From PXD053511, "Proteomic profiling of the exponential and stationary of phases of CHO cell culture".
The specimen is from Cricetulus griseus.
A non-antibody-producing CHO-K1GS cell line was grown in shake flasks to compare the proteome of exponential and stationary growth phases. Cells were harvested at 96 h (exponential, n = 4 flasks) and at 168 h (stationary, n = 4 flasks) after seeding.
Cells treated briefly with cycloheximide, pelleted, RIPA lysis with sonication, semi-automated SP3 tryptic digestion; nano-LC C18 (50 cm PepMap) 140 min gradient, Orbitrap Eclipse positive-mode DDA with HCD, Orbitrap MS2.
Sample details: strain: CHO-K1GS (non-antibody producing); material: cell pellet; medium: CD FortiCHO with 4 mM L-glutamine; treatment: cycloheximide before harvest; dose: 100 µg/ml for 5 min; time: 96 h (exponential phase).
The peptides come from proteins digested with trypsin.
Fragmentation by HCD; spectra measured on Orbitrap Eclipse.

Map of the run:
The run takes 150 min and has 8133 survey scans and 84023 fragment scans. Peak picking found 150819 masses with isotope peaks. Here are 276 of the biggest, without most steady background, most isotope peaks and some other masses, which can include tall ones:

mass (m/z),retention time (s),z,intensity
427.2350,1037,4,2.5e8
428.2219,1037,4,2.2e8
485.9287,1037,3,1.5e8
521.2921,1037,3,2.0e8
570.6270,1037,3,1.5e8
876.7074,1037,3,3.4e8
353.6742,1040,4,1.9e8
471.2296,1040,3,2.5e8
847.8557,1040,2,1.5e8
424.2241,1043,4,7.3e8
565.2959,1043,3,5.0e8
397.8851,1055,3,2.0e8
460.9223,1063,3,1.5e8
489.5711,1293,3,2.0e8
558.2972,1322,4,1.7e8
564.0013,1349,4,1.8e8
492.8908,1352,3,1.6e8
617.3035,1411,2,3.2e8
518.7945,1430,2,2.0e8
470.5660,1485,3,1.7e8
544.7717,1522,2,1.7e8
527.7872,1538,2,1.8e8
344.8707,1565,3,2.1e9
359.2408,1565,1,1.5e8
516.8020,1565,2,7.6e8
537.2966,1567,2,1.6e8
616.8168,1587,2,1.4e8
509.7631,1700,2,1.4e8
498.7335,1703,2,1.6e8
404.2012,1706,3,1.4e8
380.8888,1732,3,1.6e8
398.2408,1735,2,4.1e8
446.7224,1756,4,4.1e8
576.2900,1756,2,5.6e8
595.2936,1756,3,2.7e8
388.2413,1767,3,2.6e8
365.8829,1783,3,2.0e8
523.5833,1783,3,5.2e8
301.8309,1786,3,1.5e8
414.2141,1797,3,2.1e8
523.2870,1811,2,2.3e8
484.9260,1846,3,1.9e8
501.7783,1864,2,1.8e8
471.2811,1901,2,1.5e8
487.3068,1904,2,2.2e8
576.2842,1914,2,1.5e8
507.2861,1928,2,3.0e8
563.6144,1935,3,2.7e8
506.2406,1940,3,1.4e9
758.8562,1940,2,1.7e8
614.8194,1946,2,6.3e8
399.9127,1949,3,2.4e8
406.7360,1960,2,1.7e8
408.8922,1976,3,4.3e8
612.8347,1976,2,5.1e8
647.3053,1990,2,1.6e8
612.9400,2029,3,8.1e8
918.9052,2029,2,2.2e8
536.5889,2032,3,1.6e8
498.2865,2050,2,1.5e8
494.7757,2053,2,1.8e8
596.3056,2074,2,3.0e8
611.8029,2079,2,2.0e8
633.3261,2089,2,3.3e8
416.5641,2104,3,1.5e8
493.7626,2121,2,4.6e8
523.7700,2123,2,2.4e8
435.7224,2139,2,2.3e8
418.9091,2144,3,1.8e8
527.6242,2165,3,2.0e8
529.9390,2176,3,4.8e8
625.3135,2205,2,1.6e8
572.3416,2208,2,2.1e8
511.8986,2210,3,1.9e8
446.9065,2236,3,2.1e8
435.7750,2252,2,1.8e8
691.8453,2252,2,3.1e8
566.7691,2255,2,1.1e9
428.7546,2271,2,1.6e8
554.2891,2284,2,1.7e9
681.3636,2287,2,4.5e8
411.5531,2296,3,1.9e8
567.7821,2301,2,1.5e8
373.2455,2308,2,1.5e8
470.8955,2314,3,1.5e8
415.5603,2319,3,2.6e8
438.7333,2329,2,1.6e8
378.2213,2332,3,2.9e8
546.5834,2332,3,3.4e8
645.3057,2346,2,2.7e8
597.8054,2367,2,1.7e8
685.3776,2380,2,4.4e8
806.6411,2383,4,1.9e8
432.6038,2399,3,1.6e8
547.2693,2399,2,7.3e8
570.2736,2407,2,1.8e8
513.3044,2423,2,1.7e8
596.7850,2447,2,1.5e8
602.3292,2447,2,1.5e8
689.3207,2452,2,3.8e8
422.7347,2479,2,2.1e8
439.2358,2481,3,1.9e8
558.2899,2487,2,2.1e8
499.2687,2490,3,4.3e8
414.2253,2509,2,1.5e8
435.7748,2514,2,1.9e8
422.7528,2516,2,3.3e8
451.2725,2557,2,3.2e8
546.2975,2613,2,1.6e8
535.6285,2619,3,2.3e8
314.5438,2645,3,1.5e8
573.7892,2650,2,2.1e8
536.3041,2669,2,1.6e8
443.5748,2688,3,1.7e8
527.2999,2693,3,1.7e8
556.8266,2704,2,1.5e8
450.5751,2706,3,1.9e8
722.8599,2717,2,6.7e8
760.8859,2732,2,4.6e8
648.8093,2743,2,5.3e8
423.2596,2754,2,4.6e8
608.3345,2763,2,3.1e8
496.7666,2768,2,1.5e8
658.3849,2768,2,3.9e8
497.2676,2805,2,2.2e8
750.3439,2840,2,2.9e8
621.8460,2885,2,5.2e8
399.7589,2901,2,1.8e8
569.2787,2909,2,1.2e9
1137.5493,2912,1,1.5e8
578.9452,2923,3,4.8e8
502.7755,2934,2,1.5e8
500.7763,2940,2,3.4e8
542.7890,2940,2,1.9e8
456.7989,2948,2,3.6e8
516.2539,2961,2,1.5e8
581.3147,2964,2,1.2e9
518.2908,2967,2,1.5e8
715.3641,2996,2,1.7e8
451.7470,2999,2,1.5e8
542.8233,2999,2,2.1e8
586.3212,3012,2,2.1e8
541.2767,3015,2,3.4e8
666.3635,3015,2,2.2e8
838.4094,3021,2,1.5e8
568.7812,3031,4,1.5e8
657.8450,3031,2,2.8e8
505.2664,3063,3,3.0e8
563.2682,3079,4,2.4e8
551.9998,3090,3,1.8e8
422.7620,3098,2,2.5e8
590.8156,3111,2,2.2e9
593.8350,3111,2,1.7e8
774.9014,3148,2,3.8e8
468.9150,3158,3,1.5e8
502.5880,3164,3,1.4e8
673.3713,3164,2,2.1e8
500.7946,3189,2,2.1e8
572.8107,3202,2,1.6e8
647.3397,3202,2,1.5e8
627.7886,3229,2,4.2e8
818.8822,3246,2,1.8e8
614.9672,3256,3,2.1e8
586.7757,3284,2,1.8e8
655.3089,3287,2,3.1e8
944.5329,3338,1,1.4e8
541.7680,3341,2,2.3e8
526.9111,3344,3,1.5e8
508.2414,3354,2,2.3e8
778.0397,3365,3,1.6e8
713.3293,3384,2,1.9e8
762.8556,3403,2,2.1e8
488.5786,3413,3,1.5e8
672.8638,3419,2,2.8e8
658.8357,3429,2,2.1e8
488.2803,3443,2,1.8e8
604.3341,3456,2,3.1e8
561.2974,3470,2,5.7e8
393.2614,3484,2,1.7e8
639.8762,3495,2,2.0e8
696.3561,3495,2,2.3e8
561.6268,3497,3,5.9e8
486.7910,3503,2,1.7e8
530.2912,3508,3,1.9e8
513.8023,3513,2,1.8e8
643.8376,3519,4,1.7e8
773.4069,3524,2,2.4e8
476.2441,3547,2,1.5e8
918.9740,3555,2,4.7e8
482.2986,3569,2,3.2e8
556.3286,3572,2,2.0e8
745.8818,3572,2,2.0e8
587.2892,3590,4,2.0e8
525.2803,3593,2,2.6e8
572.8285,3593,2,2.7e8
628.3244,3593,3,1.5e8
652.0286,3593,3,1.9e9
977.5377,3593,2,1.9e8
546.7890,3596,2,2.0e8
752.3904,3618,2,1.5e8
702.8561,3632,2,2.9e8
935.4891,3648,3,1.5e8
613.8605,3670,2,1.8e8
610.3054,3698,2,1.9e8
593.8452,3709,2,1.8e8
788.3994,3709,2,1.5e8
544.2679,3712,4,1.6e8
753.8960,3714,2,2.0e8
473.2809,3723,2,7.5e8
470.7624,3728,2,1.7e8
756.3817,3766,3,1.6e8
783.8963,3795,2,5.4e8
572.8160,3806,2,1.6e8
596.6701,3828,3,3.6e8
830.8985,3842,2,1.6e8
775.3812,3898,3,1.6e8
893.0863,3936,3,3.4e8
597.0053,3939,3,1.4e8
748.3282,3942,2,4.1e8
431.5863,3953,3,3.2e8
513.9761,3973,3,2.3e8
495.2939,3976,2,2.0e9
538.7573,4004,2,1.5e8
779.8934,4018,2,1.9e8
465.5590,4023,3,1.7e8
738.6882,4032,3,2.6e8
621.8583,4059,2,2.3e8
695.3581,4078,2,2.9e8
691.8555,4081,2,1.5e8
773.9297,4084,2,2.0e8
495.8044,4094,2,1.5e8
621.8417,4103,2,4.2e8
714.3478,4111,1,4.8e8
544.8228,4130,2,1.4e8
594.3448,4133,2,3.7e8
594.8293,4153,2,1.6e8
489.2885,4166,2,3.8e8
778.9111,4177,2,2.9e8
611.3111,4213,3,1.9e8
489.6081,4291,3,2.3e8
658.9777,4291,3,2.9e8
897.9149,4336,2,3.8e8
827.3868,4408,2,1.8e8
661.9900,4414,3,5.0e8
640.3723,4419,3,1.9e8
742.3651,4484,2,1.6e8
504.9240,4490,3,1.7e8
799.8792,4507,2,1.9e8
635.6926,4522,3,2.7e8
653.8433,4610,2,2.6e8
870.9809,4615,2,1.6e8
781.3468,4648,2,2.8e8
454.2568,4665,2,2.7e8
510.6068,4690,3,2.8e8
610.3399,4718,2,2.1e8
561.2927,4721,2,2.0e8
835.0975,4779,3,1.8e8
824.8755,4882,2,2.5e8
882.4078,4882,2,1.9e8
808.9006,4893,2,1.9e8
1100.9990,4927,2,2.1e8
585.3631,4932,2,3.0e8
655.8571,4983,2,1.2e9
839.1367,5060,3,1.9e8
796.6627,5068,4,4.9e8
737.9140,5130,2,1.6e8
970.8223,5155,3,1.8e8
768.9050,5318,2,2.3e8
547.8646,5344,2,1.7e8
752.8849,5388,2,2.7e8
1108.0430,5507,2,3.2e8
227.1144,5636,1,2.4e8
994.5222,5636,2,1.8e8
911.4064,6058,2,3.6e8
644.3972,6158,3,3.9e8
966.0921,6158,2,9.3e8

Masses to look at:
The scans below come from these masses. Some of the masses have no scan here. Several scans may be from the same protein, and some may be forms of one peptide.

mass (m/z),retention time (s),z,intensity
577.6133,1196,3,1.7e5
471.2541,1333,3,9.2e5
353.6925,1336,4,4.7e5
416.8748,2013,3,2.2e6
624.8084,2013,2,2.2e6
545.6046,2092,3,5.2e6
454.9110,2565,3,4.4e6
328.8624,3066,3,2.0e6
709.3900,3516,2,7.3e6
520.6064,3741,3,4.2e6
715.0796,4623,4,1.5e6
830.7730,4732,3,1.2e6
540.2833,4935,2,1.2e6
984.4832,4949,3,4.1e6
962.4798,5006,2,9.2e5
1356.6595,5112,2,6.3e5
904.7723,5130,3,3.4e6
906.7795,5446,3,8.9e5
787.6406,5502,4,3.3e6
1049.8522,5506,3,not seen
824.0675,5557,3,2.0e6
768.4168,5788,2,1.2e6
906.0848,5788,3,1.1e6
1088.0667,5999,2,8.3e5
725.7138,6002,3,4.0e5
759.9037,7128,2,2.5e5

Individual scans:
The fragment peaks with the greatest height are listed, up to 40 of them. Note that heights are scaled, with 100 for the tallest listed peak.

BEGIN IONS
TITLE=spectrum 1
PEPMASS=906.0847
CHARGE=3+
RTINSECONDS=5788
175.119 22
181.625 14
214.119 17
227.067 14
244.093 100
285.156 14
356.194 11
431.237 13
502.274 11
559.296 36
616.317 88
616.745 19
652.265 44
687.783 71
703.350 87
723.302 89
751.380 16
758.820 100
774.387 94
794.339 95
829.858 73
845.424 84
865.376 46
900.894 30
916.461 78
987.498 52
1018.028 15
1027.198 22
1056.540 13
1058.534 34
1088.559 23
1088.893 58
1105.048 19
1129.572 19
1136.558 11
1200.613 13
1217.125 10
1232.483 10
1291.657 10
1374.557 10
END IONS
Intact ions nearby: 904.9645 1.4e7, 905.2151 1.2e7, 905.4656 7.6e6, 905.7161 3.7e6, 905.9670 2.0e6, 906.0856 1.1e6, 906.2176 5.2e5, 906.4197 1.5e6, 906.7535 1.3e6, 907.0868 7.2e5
Assignment: GPADMASQC(cam)WGAAAAAAAAAAAASGGAQQR
How sure: 0.98
From: AT-rich interaction domain 1A (Arid1a, A0A8C2N3K2)
Identified fragments: {"y1": 175.119, "int. AAA": 214.119, "int. AAAA": 285.156, "y3": 431.237, "y4": 502.274, "y5": 559.296, "y6": 616.317, "y7": 703.350, "y8": 774.387, "y9": 845.424, "y10": 916.461, "y11": 987.498, "y12": 1058.534, "y13": 1129.572, "y14": 1200.613, "b12": 1232.483, "b14": 1374.557}

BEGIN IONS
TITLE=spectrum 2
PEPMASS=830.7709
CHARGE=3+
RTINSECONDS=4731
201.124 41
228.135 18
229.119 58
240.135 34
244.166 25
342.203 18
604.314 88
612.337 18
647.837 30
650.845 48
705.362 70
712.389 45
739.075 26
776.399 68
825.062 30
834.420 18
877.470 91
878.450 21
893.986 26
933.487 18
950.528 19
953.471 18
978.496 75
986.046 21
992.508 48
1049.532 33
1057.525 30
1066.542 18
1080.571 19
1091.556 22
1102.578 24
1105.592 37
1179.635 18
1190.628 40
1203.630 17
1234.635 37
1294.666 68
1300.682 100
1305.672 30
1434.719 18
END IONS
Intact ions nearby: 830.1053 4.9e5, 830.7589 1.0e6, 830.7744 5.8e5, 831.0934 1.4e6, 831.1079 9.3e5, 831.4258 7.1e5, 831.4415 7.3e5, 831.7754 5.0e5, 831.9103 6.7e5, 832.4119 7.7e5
Assignment: EKPGIFYQQVPTGGYLPEEIPK
How sure: 0.90
From: Alstrom syndrome protein 1 isoform X1 (Alms1, A0A9J7H8Q2)
Identified fragments: {"b2-H2O": 240.135, "y2": 244.166, "y12²⁺": 650.845, "y6": 712.389, "b9": 1091.556, "y10": 1102.578, "b10": 1190.628, "y11": 1203.630, "y12": 1300.682}
Probably co-isolated: GAVEAELDPVEYTLR (2+), giving b3 228.135, y8 992.508, y9 1105.592, y10 1234.635, y11 1305.672, y12 1434.719

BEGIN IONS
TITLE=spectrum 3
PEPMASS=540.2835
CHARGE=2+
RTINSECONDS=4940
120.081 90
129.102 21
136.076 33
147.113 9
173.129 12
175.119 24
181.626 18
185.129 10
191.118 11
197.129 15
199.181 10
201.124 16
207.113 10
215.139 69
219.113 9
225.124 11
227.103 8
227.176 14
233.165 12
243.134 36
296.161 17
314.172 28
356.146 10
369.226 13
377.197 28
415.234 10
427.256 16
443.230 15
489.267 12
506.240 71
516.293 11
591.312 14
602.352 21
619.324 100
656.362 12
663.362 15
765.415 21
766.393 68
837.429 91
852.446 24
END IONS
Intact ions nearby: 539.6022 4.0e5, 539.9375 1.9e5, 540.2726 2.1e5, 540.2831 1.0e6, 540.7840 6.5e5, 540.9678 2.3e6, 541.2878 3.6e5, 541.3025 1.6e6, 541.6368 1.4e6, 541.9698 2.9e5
Assignment: ELAFLEAMR
How sure: 0.99
From: Ethanolamine-phosphate cytidylyltransferase (H671_7g18351, A0A061HY16)
Identified fragments: {"imm. F": 120.081, "y1": 175.119, "int. LA": 185.129, "int. AF-CO": 191.118, "a2": 215.139, "int. AF": 219.113, "b2-H2O": 225.124, "b2": 243.134, "b3-H2O": 296.161, "b3": 314.172, "y3": 377.197, "b4-H2O": 443.230, "y4": 506.240, "y5": 619.324, "y6": 766.393, "y7": 837.429}
Probably co-isolated: LKVEDALSYLDQVK (3+), giving y1 147.113, y4 489.267, y5 602.352, b6 656.362, y6 765.415, y7 852.446

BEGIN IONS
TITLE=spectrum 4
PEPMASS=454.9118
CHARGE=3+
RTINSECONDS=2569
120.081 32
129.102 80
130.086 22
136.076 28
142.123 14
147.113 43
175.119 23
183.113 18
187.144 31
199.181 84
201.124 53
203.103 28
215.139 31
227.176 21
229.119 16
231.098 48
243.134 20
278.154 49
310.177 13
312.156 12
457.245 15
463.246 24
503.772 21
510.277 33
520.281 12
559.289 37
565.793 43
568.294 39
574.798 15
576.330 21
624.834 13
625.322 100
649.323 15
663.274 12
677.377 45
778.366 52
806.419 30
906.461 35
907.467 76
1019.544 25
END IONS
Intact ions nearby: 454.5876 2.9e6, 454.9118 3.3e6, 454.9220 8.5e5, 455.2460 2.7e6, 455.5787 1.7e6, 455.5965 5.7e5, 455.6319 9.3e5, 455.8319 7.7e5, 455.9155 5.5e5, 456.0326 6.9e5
Assignment: ITELKEEIEMK
How sure: 0.99
From: Prefoldin subunit 4 (Pfdn4, A0A8C2LU07)
Identified fragments: {"y1-H2O": 129.102, "y1-NH3": 130.086, "y1": 147.113, "a2": 187.144, "b2": 215.139, "y2": 278.154, "y8²⁺": 510.277, "y4": 520.281, "y9-H2O²⁺": 565.793, "y9²⁺": 574.798, "y10²⁺": 625.322, "y5": 649.323, "y6": 778.366, "y7": 906.461, "y8": 1019.544}
Probably co-isolated: LIEVTETIC(cam)KR (3+), giving y1 175.119, b2 227.176, y3 463.246, y4 576.330, y5 677.377, y6 806.419, y7 907.467

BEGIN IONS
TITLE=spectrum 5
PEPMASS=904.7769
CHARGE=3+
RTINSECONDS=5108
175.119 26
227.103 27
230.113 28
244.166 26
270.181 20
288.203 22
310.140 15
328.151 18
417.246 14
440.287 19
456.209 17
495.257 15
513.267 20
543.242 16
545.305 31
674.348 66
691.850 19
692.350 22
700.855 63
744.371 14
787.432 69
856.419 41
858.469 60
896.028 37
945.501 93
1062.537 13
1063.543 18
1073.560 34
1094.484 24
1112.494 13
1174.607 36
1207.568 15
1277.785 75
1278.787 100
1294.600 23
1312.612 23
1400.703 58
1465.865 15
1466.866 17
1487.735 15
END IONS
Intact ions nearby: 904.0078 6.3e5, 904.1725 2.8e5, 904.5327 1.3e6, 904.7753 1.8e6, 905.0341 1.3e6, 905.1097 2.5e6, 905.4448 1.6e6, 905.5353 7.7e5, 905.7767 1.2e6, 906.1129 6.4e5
Assignment: LGVMTYSDSGTLSPETQSAIEQEIR
How sure: 0.99
From: ATP-dependent zinc metalloprotease YME1L1 (Yme1l1, A0A9J7FM77)
Identified fragments: {"y1": 175.119, "int. PE": 227.103, "int. TQ": 230.113, "b3": 270.181, "y2": 288.203, "int. PET-H2O": 310.140, "int. PET": 328.151, "y3": 417.246, "int. PETQ": 456.209, "int. PETQS": 543.242, "y4": 545.305, "y5": 674.348, "y12-H2O²⁺": 691.850, "y12-H2O²⁺ 13C": 692.350, "y12²⁺": 700.855, "y13²⁺": 744.371, "y6": 787.432, "y7": 858.469, "y8": 945.501, "y9": 1073.560, "b11-H2O": 1094.484, "b11": 1112.494, "y10": 1174.607, "b12-H2O": 1207.568, "b13-H2O": 1294.600, "b13": 1312.612, "y12": 1400.703, "y13": 1487.735}

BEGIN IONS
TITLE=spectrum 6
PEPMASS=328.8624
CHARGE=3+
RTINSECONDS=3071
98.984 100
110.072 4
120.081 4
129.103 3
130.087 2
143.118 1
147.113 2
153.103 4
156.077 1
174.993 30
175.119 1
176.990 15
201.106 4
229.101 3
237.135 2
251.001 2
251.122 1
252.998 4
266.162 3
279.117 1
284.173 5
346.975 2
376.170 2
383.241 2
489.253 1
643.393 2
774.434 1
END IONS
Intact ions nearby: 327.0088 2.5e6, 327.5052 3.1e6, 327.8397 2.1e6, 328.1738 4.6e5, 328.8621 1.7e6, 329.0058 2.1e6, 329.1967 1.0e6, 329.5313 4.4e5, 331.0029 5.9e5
Assignment: IPMFIVHK
How sure: 0.90
From: Prolyl endopeptidase (Prep, A0A9J7FDP9)
Identified fragments: {"imm. H": 110.072, "imm. F": 120.081, "y1-H2O": 129.103, "y1-NH3": 130.087, "y1": 147.113, "y2-H2O": 266.162, "y2": 284.173, "y3": 383.241, "b4": 489.253, "y5": 643.393, "y6": 774.434}

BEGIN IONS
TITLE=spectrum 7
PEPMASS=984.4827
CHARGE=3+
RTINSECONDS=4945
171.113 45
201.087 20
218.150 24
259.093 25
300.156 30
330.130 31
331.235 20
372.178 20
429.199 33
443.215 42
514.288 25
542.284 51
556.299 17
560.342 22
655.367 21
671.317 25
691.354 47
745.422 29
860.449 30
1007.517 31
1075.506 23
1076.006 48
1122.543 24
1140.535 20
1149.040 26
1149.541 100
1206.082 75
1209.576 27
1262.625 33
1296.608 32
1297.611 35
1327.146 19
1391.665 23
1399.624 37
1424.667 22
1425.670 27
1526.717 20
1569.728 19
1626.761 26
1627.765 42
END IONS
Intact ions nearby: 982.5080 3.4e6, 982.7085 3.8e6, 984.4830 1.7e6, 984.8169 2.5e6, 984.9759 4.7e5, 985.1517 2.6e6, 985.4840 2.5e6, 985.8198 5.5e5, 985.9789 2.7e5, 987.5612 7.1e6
Assignment: VAEELIFGTDHITTGASSDFDNATQIAK
How sure: 0.99
From: ATP-dependent zinc metalloprotease YME1L1 (Yme1l1, A0A9J7FM77)
Identified fragments: {"b2": 171.113, "int. AE": 201.087, "y2": 218.150, "int. EE": 259.093, "b3": 300.156, "int. AEE": 330.130, "y3": 331.235, "int. EEL": 372.178, "b4": 429.199, "int. AEEL": 443.215, "a5": 514.288, "b5": 542.284, "y5": 560.342, "b6": 655.367, "y7": 745.422, "y8": 860.449, "y9": 1007.517, "y21²⁺": 1075.506, "y21²⁺ 13C": 1076.006, "y10": 1122.543, "y22-NH3²⁺": 1140.535, "y22²⁺": 1149.040, "y11": 1209.576, "y12": 1296.608, "y12 13C": 1297.611, "y14": 1424.667, "y14 13C": 1425.670, "y16": 1626.761, "y16 13C": 1627.765}

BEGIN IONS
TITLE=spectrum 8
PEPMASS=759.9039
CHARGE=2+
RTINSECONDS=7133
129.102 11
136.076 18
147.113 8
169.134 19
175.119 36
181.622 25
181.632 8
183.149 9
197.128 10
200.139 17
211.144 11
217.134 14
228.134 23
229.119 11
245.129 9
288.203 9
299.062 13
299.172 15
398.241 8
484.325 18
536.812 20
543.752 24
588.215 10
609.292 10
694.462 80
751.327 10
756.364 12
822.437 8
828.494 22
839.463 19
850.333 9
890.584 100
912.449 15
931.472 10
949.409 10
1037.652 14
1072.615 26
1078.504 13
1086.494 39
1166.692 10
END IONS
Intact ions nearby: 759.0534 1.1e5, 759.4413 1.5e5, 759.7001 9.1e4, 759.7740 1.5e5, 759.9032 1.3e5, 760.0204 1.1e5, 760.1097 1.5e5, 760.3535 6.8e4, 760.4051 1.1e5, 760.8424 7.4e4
Assignment: (pyro)-QTFSPFGQILEIR
How sure: 0.90
From: a variant or close relative of Nucleolysin TIAR (Tial1, A0A9J7FH45)
Identified fragments: {"y1": 175.119, "y2": 288.203, "y9²⁺": 536.812, "y7": 828.494, "y9": 1072.615}
Probably co-isolated: NLAVEQLALSAEFPVPLPVLR (3+), giving b2 228.134, b3 299.172, b4 398.241, y4 484.325, y6 694.462, b8 839.463, y8 890.584, y9 1037.652, y10 1166.692

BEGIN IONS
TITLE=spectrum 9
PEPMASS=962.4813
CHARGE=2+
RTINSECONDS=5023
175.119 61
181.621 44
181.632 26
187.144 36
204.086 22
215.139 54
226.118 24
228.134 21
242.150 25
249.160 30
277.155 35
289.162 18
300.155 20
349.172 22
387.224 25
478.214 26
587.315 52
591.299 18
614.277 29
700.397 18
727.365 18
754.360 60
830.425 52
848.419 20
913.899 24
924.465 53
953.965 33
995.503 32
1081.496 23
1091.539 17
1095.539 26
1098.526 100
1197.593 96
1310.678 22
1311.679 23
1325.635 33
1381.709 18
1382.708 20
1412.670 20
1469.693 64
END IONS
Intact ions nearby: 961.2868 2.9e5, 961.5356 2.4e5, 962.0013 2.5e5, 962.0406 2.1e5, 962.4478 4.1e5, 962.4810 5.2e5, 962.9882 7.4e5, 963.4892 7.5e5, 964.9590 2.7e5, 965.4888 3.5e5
Assignment: LDAENAIVHMGGQWLGGR
How sure: 0.99
From: Nucleolysin TIAR (Tial1, A0A9J7FH45)
Identified fragments: {"y1": 175.119, "int. LGG": 228.134, "y3": 289.162, "b3": 300.155, "b6": 614.277, "b7": 727.365, "y8": 830.425, "y16²⁺": 848.419, "precursor-NH3²⁺": 953.965, "y10-NH3": 1081.496, "y10": 1098.526, "y11": 1197.593, "y12": 1310.678, "y12 13C": 1311.679, "y13": 1381.709, "y13 13C": 1382.708}
Probably co-isolated: TLLQGSGC(cam)LAGIYLEDSK (2+), giving b2 215.139, y3 349.172, y4 478.214, y5 591.299, y6 754.360, y8 924.465, y9 995.503, y12 1325.635, y13 1412.670, y14 1469.693

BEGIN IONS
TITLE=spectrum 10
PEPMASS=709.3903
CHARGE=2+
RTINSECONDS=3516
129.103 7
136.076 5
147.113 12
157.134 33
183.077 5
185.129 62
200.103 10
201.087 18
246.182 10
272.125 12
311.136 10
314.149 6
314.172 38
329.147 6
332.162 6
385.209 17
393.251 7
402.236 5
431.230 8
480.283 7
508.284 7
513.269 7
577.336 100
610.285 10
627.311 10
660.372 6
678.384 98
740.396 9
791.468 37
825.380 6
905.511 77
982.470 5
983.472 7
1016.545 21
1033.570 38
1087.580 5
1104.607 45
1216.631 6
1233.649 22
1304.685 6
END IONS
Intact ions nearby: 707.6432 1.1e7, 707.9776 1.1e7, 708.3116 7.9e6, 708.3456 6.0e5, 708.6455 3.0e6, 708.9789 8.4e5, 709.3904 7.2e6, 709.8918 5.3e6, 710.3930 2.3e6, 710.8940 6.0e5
Assignment: LAEAQNITPSFVK
How sure: 0.99
From: ATP-dependent zinc metalloprotease YME1L1 (Yme1l1, A0A9J7FM77)
Identified fragments: {"y1-H2O": 129.103, "y1": 147.113, "a2": 157.134, "int. AE-H2O": 183.077, "b2": 185.129, "int. AQ": 200.103, "int. AE": 201.087, "y2": 246.182, "int. AEA": 272.125, "int. EAQ-H2O": 311.136, "int. AQN": 314.149, "b3": 314.172, "int. EAQ": 329.147, "int. PSF": 332.162, "b4": 385.209, "y3": 393.251, "int. PSFV": 431.230, "y4": 480.283, "y9-H2O²⁺": 508.284, "b5": 513.269, "y5": 577.336, "b6-NH3": 610.285, "b6": 627.311, "y6-H2O": 660.372, "y6": 678.384, "b7": 740.396, "y7": 791.468, "y8": 905.511, "y9-NH3": 1016.545, "y9": 1033.570, "y10-NH3": 1087.580, "y10": 1104.607, "y11-NH3": 1216.631, "y11": 1233.649, "y12": 1304.685}

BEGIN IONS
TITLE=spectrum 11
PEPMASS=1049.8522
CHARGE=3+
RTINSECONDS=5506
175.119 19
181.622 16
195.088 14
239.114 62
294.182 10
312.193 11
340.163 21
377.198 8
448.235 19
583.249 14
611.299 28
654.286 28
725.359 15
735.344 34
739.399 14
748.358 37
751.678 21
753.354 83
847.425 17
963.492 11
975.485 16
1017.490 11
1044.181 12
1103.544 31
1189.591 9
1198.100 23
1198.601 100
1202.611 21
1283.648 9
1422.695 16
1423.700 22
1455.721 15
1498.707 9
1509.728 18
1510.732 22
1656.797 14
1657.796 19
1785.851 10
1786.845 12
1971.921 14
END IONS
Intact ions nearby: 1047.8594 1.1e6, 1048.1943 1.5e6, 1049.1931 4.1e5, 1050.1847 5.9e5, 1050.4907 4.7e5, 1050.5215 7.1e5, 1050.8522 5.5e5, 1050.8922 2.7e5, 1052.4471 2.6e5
Assignment: THTQDAVPLTLGQEFSGYVQQVHYAMAR
How sure: 0.99
From: Fumarate hydratase, mitochondrial (Fh, G3H6M5)
Identified fragments: {"y1": 175.119, "b2": 239.114, "int. PLT-H2O": 294.182, "int. PLT": 312.193, "b3": 340.163, "y3": 377.198, "y4": 448.235, "b5": 583.249, "y5": 611.299, "b6": 654.286, "a7": 725.359, "b7-H2O": 735.344, "y6": 748.358, "b7": 753.354, "y7": 847.425, "b9": 963.492, "y8": 975.485, "precursor-NH3³⁺": 1044.181, "y9": 1103.544, "y21-NH3²⁺": 1189.591, "y21²⁺": 1198.100, "y10": 1202.611, "y12": 1422.695, "y12 13C": 1423.700, "y13": 1509.728, "y13 13C": 1510.732, "y14": 1656.797, "y14 13C": 1657.796, "y15": 1785.851, "y15 13C": 1786.845}

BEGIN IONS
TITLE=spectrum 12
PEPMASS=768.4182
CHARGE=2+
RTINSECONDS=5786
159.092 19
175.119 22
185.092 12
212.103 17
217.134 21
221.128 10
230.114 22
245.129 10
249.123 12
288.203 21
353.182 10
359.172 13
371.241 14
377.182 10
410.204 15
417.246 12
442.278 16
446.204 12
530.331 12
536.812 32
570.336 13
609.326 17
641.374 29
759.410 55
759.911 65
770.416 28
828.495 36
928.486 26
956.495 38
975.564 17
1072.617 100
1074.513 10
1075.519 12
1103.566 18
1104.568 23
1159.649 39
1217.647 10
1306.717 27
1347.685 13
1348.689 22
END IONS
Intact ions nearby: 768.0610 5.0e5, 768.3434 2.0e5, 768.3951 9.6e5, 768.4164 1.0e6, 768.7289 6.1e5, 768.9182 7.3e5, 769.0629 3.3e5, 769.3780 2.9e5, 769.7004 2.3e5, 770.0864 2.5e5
Relative to scan 8, the neutral mass is about 17.03 Da heavier. The peaks in common include that scan's y1, y2, y7, y9 and y9²⁺.
Assignment: QTFSPFGQILEIR
How sure: 0.99
From: a variant or close relative of Nucleolysin TIAR (Tial1, A0A9J7FH45)
Identified fragments: {"y1": 175.119, "int. SP": 185.092, "b2-H2O": 212.103, "int. PF-CO": 217.134, "int. TF-CO": 221.128, "b2": 230.114, "int. PF": 245.129, "int. TF": 249.123, "y2": 288.203, "b3-H2O": 359.172, "b3": 377.182, "y3": 417.246, "b4-H2O": 446.204, "y4": 530.331, "y9²⁺": 536.812, "precursor-H2O²⁺": 759.410, "precursor-H2O²⁺ 13C": 759.911, "y7": 828.495, "y8": 975.564, "y9": 1072.617, "y10": 1159.649, "y11": 1306.717}
Probably co-isolated: ELQGLATNQPFFWEAQAPVR (3+), giving y3 371.241, y4 442.278, y5 570.336, y6 641.374, y7 770.416, y8 956.495, y9 1103.566, y11 1347.685

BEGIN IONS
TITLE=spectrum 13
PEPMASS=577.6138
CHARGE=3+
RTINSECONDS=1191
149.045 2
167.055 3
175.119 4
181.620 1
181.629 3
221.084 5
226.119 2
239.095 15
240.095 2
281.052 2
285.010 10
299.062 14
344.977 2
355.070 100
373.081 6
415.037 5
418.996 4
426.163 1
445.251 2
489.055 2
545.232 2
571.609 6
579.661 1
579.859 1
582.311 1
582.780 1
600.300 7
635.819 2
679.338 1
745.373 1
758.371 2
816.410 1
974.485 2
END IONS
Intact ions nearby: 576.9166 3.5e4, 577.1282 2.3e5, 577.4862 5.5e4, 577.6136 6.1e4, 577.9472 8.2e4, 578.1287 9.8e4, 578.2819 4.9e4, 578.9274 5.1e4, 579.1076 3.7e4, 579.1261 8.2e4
Assignment: QSTGSAPQSAAYHGVNR
How sure: 0.90
From: AT-rich interaction domain 1A (Arid1a, A0A8C2N3K2)
Identified fragments: {"y1": 175.119, "y4": 445.251, "precursor-H2O³⁺": 571.609, "y5": 582.311, "y11²⁺": 600.300, "y12²⁺": 635.819, "y13²⁺": 679.338, "y6": 745.373, "y15²⁺": 758.371, "y7": 816.410, "y9": 974.485}

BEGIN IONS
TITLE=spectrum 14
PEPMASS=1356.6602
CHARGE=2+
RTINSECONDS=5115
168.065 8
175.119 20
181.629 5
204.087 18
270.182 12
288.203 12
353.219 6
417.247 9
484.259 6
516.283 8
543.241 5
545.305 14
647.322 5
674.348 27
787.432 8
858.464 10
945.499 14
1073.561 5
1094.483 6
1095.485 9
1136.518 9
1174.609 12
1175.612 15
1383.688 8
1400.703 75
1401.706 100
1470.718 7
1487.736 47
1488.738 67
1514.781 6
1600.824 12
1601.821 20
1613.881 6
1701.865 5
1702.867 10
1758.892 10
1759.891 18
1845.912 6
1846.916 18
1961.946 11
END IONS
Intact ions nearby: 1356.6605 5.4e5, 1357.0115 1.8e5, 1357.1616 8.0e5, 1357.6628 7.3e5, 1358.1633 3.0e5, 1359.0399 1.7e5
Same neutral mass as scan 5, at another charge and at about the same time. Shared peaks include that scan's y5, y6, y7, y8, y9, y10, y12 and y13.
Assignment: LGVMTYSDSGTLSPETQSAIEQEIR
How sure: 0.99
From: ATP-dependent zinc metalloprotease YME1L1 (Yme1l1, A0A9J7FM77)
Identified fragments: {"y1": 175.119, "b3": 270.182, "y2": 288.203, "y3": 417.247, "b5-H2O": 484.259, "int. PETQS": 543.241, "y4": 545.305, "b6-H2O": 647.322, "y5": 674.348, "y6": 787.432, "y7": 858.464, "y8": 945.499, "y9": 1073.561, "b11-H2O": 1094.483, "y10": 1174.609, "y10 13C": 1175.612, "y12-NH3": 1383.688, "y12": 1400.703, "y12 13C": 1401.706, "y13-NH3": 1470.718, "y13": 1487.736, "y13 13C": 1488.738, "y14": 1600.824, "y14 13C": 1601.821, "y15": 1701.865, "y15 13C": 1702.867, "y16": 1758.892, "y16 13C": 1759.891, "y17": 1845.912}

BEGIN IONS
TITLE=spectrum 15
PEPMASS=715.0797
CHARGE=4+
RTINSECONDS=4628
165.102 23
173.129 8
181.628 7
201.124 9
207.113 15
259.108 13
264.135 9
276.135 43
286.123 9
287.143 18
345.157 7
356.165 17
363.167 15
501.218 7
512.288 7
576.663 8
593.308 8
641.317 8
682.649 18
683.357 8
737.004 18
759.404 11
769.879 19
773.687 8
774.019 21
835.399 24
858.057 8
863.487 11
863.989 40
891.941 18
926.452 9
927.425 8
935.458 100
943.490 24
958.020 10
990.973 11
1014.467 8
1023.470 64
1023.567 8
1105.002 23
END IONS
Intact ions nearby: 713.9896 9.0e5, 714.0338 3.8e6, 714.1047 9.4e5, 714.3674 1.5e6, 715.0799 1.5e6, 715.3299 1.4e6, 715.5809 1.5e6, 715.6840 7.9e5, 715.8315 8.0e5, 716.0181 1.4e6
Assignment: (ac)-MLSFQYPDVYRDETSVQDYHGHK
How sure: 0.60
From: Prolyl endopeptidase (Prep, A0A9J7FDP9), if the peptide is right
Identified fragments: {"b2": 287.143, "int. SFQ-H2O": 345.157, "b3-H2O": 356.165, "int. SFQ": 363.167, "y5": 641.317, "y17³⁺": 682.649, "y18³⁺": 737.004, "y17-H2O²⁺": 1014.467, "y17²⁺": 1023.470, "y18²⁺": 1105.002}

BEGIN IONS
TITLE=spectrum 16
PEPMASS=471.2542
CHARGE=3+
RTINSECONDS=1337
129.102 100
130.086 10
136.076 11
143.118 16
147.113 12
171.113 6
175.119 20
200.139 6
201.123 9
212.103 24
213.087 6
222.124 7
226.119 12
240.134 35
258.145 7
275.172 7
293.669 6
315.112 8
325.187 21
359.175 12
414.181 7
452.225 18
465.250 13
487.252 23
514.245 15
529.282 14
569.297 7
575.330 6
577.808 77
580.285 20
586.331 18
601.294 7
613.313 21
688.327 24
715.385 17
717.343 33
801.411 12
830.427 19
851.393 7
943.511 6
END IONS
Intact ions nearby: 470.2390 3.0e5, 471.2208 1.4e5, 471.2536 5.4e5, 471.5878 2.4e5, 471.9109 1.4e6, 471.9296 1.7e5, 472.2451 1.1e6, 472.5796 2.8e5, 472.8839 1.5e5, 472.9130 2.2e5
Assignment: EKPNILHQGGYR
How sure: 0.99
From: Alstrom syndrome protein 1 isoform X1 (Alms1, A0A9J7H8Q2)
Identified fragments: {"imm. Y": 136.076, "y1": 175.119, "int. PN": 212.103, "b4-H2O²⁺": 226.119, "b2-H2O": 240.134, "b2": 258.145, "int. PNI": 325.187, "y6²⁺": 359.175, "y4": 452.225, "precursor-H2O³⁺": 465.250, "y9²⁺": 529.282, "y10-NH3²⁺": 569.297, "int. PNILH": 575.330, "y10²⁺": 577.808, "y5": 580.285, "y6": 717.343, "y7": 830.427, "y8": 943.511}

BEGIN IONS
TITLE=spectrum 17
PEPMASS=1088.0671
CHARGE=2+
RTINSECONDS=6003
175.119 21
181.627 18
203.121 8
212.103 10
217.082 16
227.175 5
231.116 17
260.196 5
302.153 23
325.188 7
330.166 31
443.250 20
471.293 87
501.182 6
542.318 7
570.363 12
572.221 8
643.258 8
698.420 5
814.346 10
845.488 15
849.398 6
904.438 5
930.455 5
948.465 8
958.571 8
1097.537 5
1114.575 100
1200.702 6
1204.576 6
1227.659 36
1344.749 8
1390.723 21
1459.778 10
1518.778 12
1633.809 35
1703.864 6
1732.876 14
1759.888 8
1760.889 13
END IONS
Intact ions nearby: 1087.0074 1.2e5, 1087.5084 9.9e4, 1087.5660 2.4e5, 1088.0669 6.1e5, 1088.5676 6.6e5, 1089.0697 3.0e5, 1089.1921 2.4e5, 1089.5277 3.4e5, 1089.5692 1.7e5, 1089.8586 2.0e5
Assignment: SELLVDQYLPLTQEELER
How sure: 0.99
From: Perilipin (Plin2, G3IKA3)
Identified fragments: {"y1": 175.119, "b2": 217.082, "int. LL": 227.175, "b3": 330.166, "b4": 443.250, "b5": 542.318, "y7": 904.438, "b8-H2O": 930.455, "b8": 948.465, "y9": 1114.575, "y10": 1227.659, "y11": 1390.723, "y12": 1518.778, "y13": 1633.809, "y14": 1732.876}

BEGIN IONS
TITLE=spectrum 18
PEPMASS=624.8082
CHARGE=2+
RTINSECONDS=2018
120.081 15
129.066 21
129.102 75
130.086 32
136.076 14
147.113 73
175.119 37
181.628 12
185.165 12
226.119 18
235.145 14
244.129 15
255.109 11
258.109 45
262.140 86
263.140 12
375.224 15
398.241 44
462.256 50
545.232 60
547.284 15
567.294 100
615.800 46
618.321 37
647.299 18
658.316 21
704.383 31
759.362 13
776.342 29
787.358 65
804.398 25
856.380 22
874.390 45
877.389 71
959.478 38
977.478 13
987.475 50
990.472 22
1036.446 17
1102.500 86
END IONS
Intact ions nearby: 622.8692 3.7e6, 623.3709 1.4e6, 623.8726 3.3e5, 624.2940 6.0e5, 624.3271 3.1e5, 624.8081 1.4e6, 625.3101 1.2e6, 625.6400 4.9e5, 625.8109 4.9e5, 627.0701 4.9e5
Assignment: DRGTDLESLDK
How sure: 0.99
From: ATP-dependent zinc metalloprotease YME1L1 (Yme1l1, A0A9J7FM77)
Identified fragments: {"y1-H2O": 129.102, "y1-NH3": 130.086, "y1": 147.113, "y2-H2O": 244.129, "b2-NH3": 255.109, "y2": 262.140, "y3": 375.224, "y4": 462.256, "b5": 545.232, "y10²⁺": 567.294, "precursor-H2O²⁺": 615.800, "b6": 658.316, "y6": 704.383, "a7": 759.362, "b7": 787.358, "b8-H2O": 856.380, "b8": 874.390, "a9": 959.478, "y9": 977.478, "b9": 987.475, "b10": 1102.500}

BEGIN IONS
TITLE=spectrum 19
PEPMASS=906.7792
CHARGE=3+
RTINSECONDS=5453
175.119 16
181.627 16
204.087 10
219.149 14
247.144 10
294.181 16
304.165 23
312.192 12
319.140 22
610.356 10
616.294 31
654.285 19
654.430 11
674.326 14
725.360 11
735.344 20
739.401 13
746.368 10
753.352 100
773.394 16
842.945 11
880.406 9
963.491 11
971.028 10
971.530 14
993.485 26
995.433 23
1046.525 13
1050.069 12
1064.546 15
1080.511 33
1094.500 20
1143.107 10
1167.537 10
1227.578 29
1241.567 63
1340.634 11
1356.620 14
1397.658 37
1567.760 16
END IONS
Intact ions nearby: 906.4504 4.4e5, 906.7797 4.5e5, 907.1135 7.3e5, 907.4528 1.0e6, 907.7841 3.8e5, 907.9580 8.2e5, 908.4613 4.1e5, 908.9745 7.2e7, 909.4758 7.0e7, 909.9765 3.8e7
Compared with scan 11, this peptide measures about 429.22 Da lighter. Shared peaks include scan 11's b6, b7 and b9. Shifted by that mass: scan 11's y6 to 319.140 (y2 here), y9 to 674.326 (y5 here), y10 to 773.394 (y6 here), y12 to 993.485 (y8 here), y13 to 1080.511 (y9 here).
Assignment: THTQDAVPLTLGQEFSGYVQQVHY
How sure: 0.90
From: Fumarate hydratase, mitochondrial (Fh, G3H6M5)
Identified fragments: {"int. PLT-H2O": 294.181, "int. PLT": 312.192, "y2": 319.140, "int. PLTLGQ": 610.356, "b6": 654.285, "y5": 674.326, "a7": 725.360, "b7-H2O": 735.344, "b7": 753.352, "y6": 773.394, "b9": 963.491, "y8": 993.485, "b10-H2O": 1046.525, "b10": 1064.546, "y9": 1080.511, "y10": 1227.578, "y11": 1356.620}

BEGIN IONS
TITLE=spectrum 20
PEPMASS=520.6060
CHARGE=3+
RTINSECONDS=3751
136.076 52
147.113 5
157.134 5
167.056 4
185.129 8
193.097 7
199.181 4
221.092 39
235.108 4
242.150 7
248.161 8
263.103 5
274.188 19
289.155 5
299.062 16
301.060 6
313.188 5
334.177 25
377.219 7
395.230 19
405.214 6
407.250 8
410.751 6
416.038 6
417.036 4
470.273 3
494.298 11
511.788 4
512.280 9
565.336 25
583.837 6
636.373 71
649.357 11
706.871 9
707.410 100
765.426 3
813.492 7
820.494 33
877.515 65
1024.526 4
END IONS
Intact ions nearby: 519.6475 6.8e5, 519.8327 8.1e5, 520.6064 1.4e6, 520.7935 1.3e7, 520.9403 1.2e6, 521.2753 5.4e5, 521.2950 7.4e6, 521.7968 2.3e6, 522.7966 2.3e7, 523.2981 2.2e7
Assignment: FDMQVTVPRPDVR
How sure: 0.90
From: ATP-dependent zinc metalloprotease YME1L1 (Yme1l1, A0A9J7FM77)
Identified fragments: {"a2": 235.108, "b2": 263.103, "y2": 274.188, "y8²⁺": 470.273, "y10²⁺": 583.837, "y11²⁺": 649.357, "y12²⁺": 706.871}

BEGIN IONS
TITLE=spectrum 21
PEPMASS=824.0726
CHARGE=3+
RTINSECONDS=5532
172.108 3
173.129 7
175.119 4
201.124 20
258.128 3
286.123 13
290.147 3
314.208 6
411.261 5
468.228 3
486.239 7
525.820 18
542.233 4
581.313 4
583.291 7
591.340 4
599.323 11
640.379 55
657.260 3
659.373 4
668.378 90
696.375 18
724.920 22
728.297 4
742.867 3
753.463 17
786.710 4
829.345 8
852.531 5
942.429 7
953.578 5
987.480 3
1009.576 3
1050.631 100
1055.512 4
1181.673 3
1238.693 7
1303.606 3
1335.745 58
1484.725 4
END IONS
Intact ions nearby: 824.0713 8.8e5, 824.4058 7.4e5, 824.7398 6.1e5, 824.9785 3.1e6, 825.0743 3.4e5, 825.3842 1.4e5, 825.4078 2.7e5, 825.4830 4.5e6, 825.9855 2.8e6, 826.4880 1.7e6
Assignment: LPEADGIQYPSMLLLTADHDDR
How sure: 0.90
From: Prolyl endopeptidase (Prep, A0A9J7FDP9)
Identified fragments: {"y1": 175.119, "y2": 290.147, "y4": 542.233, "y5": 657.260, "y6": 728.297, "y7": 829.345, "y8": 942.429, "b9": 987.480, "y9": 1055.512}
Probably co-isolated: TVIPGMPTVIPPGLTR (2+), giving b2 201.124, b3 314.208, b4 411.261, b6 599.323, y6 640.379, b7 696.375, y7 753.463, y8 852.531, y9 953.578, b10 1009.576, y10 1050.631, y11 1181.673, y12 1238.693, y13 1335.745

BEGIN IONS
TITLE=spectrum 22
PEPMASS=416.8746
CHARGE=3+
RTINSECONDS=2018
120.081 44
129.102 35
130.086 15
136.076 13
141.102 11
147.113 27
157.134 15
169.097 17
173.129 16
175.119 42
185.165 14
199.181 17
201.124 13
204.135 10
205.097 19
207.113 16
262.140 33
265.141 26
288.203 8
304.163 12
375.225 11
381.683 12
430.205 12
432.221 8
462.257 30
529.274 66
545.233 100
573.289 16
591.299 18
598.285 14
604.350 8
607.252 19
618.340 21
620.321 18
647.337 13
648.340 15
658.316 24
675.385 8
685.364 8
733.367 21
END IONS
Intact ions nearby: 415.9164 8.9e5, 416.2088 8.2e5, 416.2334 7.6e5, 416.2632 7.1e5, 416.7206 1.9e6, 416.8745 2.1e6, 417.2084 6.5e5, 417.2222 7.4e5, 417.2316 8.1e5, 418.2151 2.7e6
The same neutral mass as scan 18, in a different charge state and at about the same time. The peaks in common include scan 18's b5, b6, y1, y2, y3 and y4.
Assignment: DRGTDLESLDK
How sure: 0.99
From: ATP-dependent zinc metalloprotease YME1L1 (Yme1l1, A0A9J7FM77)
Identified fragments: {"y1-H2O": 129.102, "y1-NH3": 130.086, "y1": 147.113, "y2": 262.140, "y3": 375.225, "b4": 430.205, "y4": 462.257, "b5": 545.233, "y5-H2O": 573.289, "y5": 591.299, "b6": 658.316}

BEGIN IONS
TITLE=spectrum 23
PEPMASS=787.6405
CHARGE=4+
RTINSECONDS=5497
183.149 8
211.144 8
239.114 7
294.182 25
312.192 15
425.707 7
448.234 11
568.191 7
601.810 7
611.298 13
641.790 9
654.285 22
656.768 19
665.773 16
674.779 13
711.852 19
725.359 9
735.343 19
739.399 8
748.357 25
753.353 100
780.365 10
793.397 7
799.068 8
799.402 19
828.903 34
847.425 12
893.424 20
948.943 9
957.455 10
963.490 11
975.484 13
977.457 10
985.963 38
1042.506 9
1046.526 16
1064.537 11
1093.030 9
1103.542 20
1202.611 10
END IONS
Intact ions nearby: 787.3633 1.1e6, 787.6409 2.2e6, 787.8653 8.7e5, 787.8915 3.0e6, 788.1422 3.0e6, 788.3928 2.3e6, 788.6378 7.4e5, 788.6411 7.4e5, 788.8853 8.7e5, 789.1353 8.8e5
The same neutral mass as scan 11, in a different charge state and at about the same time. The peaks in common include that scan's b9, y4, y5, y6, y7, y8, y9 and y10.
Assignment: THTQDAVPLTLGQEFSGYVQQVHYAMAR
How sure: 0.99
From: Fumarate hydratase, mitochondrial (Fh, G3H6M5)
Identified fragments: {"int. PL-CO": 183.149, "int. PL": 211.144, "b2": 239.114, "int. PLT-H2O": 294.182, "int. PLT": 312.192, "b8²⁺": 425.707, "y4": 448.234, "y10²⁺": 601.810, "y5": 611.298, "b6": 654.285, "y12²⁺": 711.852, "a7": 725.359, "b7-H2O": 735.343, "y6": 748.357, "b7": 753.353, "y21³⁺": 799.068, "y21³⁺ 13C": 799.402, "y14²⁺": 828.903, "y7": 847.425, "y15²⁺": 893.424, "y16-NH3²⁺": 948.943, "y16²⁺": 957.455, "b9": 963.490, "y8": 975.484, "y17-NH3²⁺": 977.457, "y17²⁺": 985.963, "y18²⁺": 1042.506, "b10-H2O": 1046.526, "b10": 1064.537, "y19²⁺": 1093.030, "y9": 1103.542, "y10": 1202.611}

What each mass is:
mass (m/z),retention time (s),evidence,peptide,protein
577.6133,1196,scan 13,QSTGSAPQSAAYHGVNR,Arid1a
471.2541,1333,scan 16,EKPNILHQGGYR,Alms1
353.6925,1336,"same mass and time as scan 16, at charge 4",EKPNILHQGGYR,Alms1
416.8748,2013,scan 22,DRGTDLESLDK,Yme1l1
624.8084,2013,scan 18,DRGTDLESLDK,Yme1l1
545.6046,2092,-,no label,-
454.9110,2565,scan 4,ITELKEEIEMK,Pfdn4
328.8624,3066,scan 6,IPMFIVHK,Prep
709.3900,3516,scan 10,LAEAQNITPSFVK,Yme1l1
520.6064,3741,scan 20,FDMQVTVPRPDVR,Yme1l1
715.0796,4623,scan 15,(ac)-MLSFQYPDVYRDETSVQDYHGHK (uncertain),"Prep, if the peptide is right"
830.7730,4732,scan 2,EKPGIFYQQVPTGGYLPEEIPK,Alms1
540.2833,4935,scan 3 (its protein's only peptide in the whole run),ELAFLEAMR,Ethanolamine-phosphate cytidylyltransferase (A0A061HY16) (rests on one peptide)
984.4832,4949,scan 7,VAEELIFGTDHITTGASSDFDNATQIAK,Yme1l1
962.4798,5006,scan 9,LDAENAIVHMGGQWLGGR,Tial1
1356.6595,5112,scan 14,LGVMTYSDSGTLSPETQSAIEQEIR,Yme1l1
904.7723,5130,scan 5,LGVMTYSDSGTLSPETQSAIEQEIR,Yme1l1
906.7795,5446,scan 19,THTQDAVPLTLGQEFSGYVQQVHY,"Fumarate hydratase, mitochondrial (G3H6M5)"
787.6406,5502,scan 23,THTQDAVPLTLGQEFSGYVQQVHYAMAR,"Fumarate hydratase, mitochondrial (G3H6M5)"
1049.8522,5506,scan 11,THTQDAVPLTLGQEFSGYVQQVHYAMAR,"Fumarate hydratase, mitochondrial (G3H6M5)"
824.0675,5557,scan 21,LPEADGIQYPSMLLLTADHDDR,Prep
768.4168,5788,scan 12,QTFSPFGQILEIR,a variant or close relative of Tial1
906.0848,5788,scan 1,GPADMASQC(cam)WGAAAAAAAAAAAASGGAQQR,Arid1a
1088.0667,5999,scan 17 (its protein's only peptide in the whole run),SELLVDQYLPLTQEELER,Plin2 (rests on one peptide)
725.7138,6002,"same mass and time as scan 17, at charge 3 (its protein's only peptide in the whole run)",SELLVDQYLPLTQEELER,Plin2 (rests on one peptide)
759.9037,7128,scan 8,(pyro)-QTFSPFGQILEIR,a variant or close relative of Tial1

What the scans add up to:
- Scans 1 and 13: 2 peptides of AT-rich interaction domain 1A (Arid1a, A0A8C2N3K2). These scans cover residues 335-364 and 1520-1536 of its 2289 residues.
- Scans 2 and 16: 2 peptides of Alstrom syndrome protein 1 isoform X1 (Alms1, A0A9J7H8Q2). These scans cover residues 831-842 and 874-895 of its 4561 residues.
- Scans 5, 7, 10, 14, 18, 20 and 22: 5 peptides of ATP-dependent zinc metalloprotease YME1L1 (Yme1l1, A0A9J7FM77). These scans cover residues 175-187, 193-203, 448-460, 609-636 and 648-672 of its 723 residues.
- Scans 6 and 21: 2 peptides of Prolyl endopeptidase (Prep, A0A9J7FDP9). These scans cover residues 479-486 and 651-672 of its 739 residues. Scan 15 may belong here too.
- Scans 8, 9 and 12: 2 peptides of Nucleolysin TIAR (Tial1, A0A9J7FH45) or of its close relatives.
- Scans 11, 19 and 23: 2 peptides of Fumarate hydratase, mitochondrial (Fh, G3H6M5). These scans cover residues 231-258 of its 507 residues.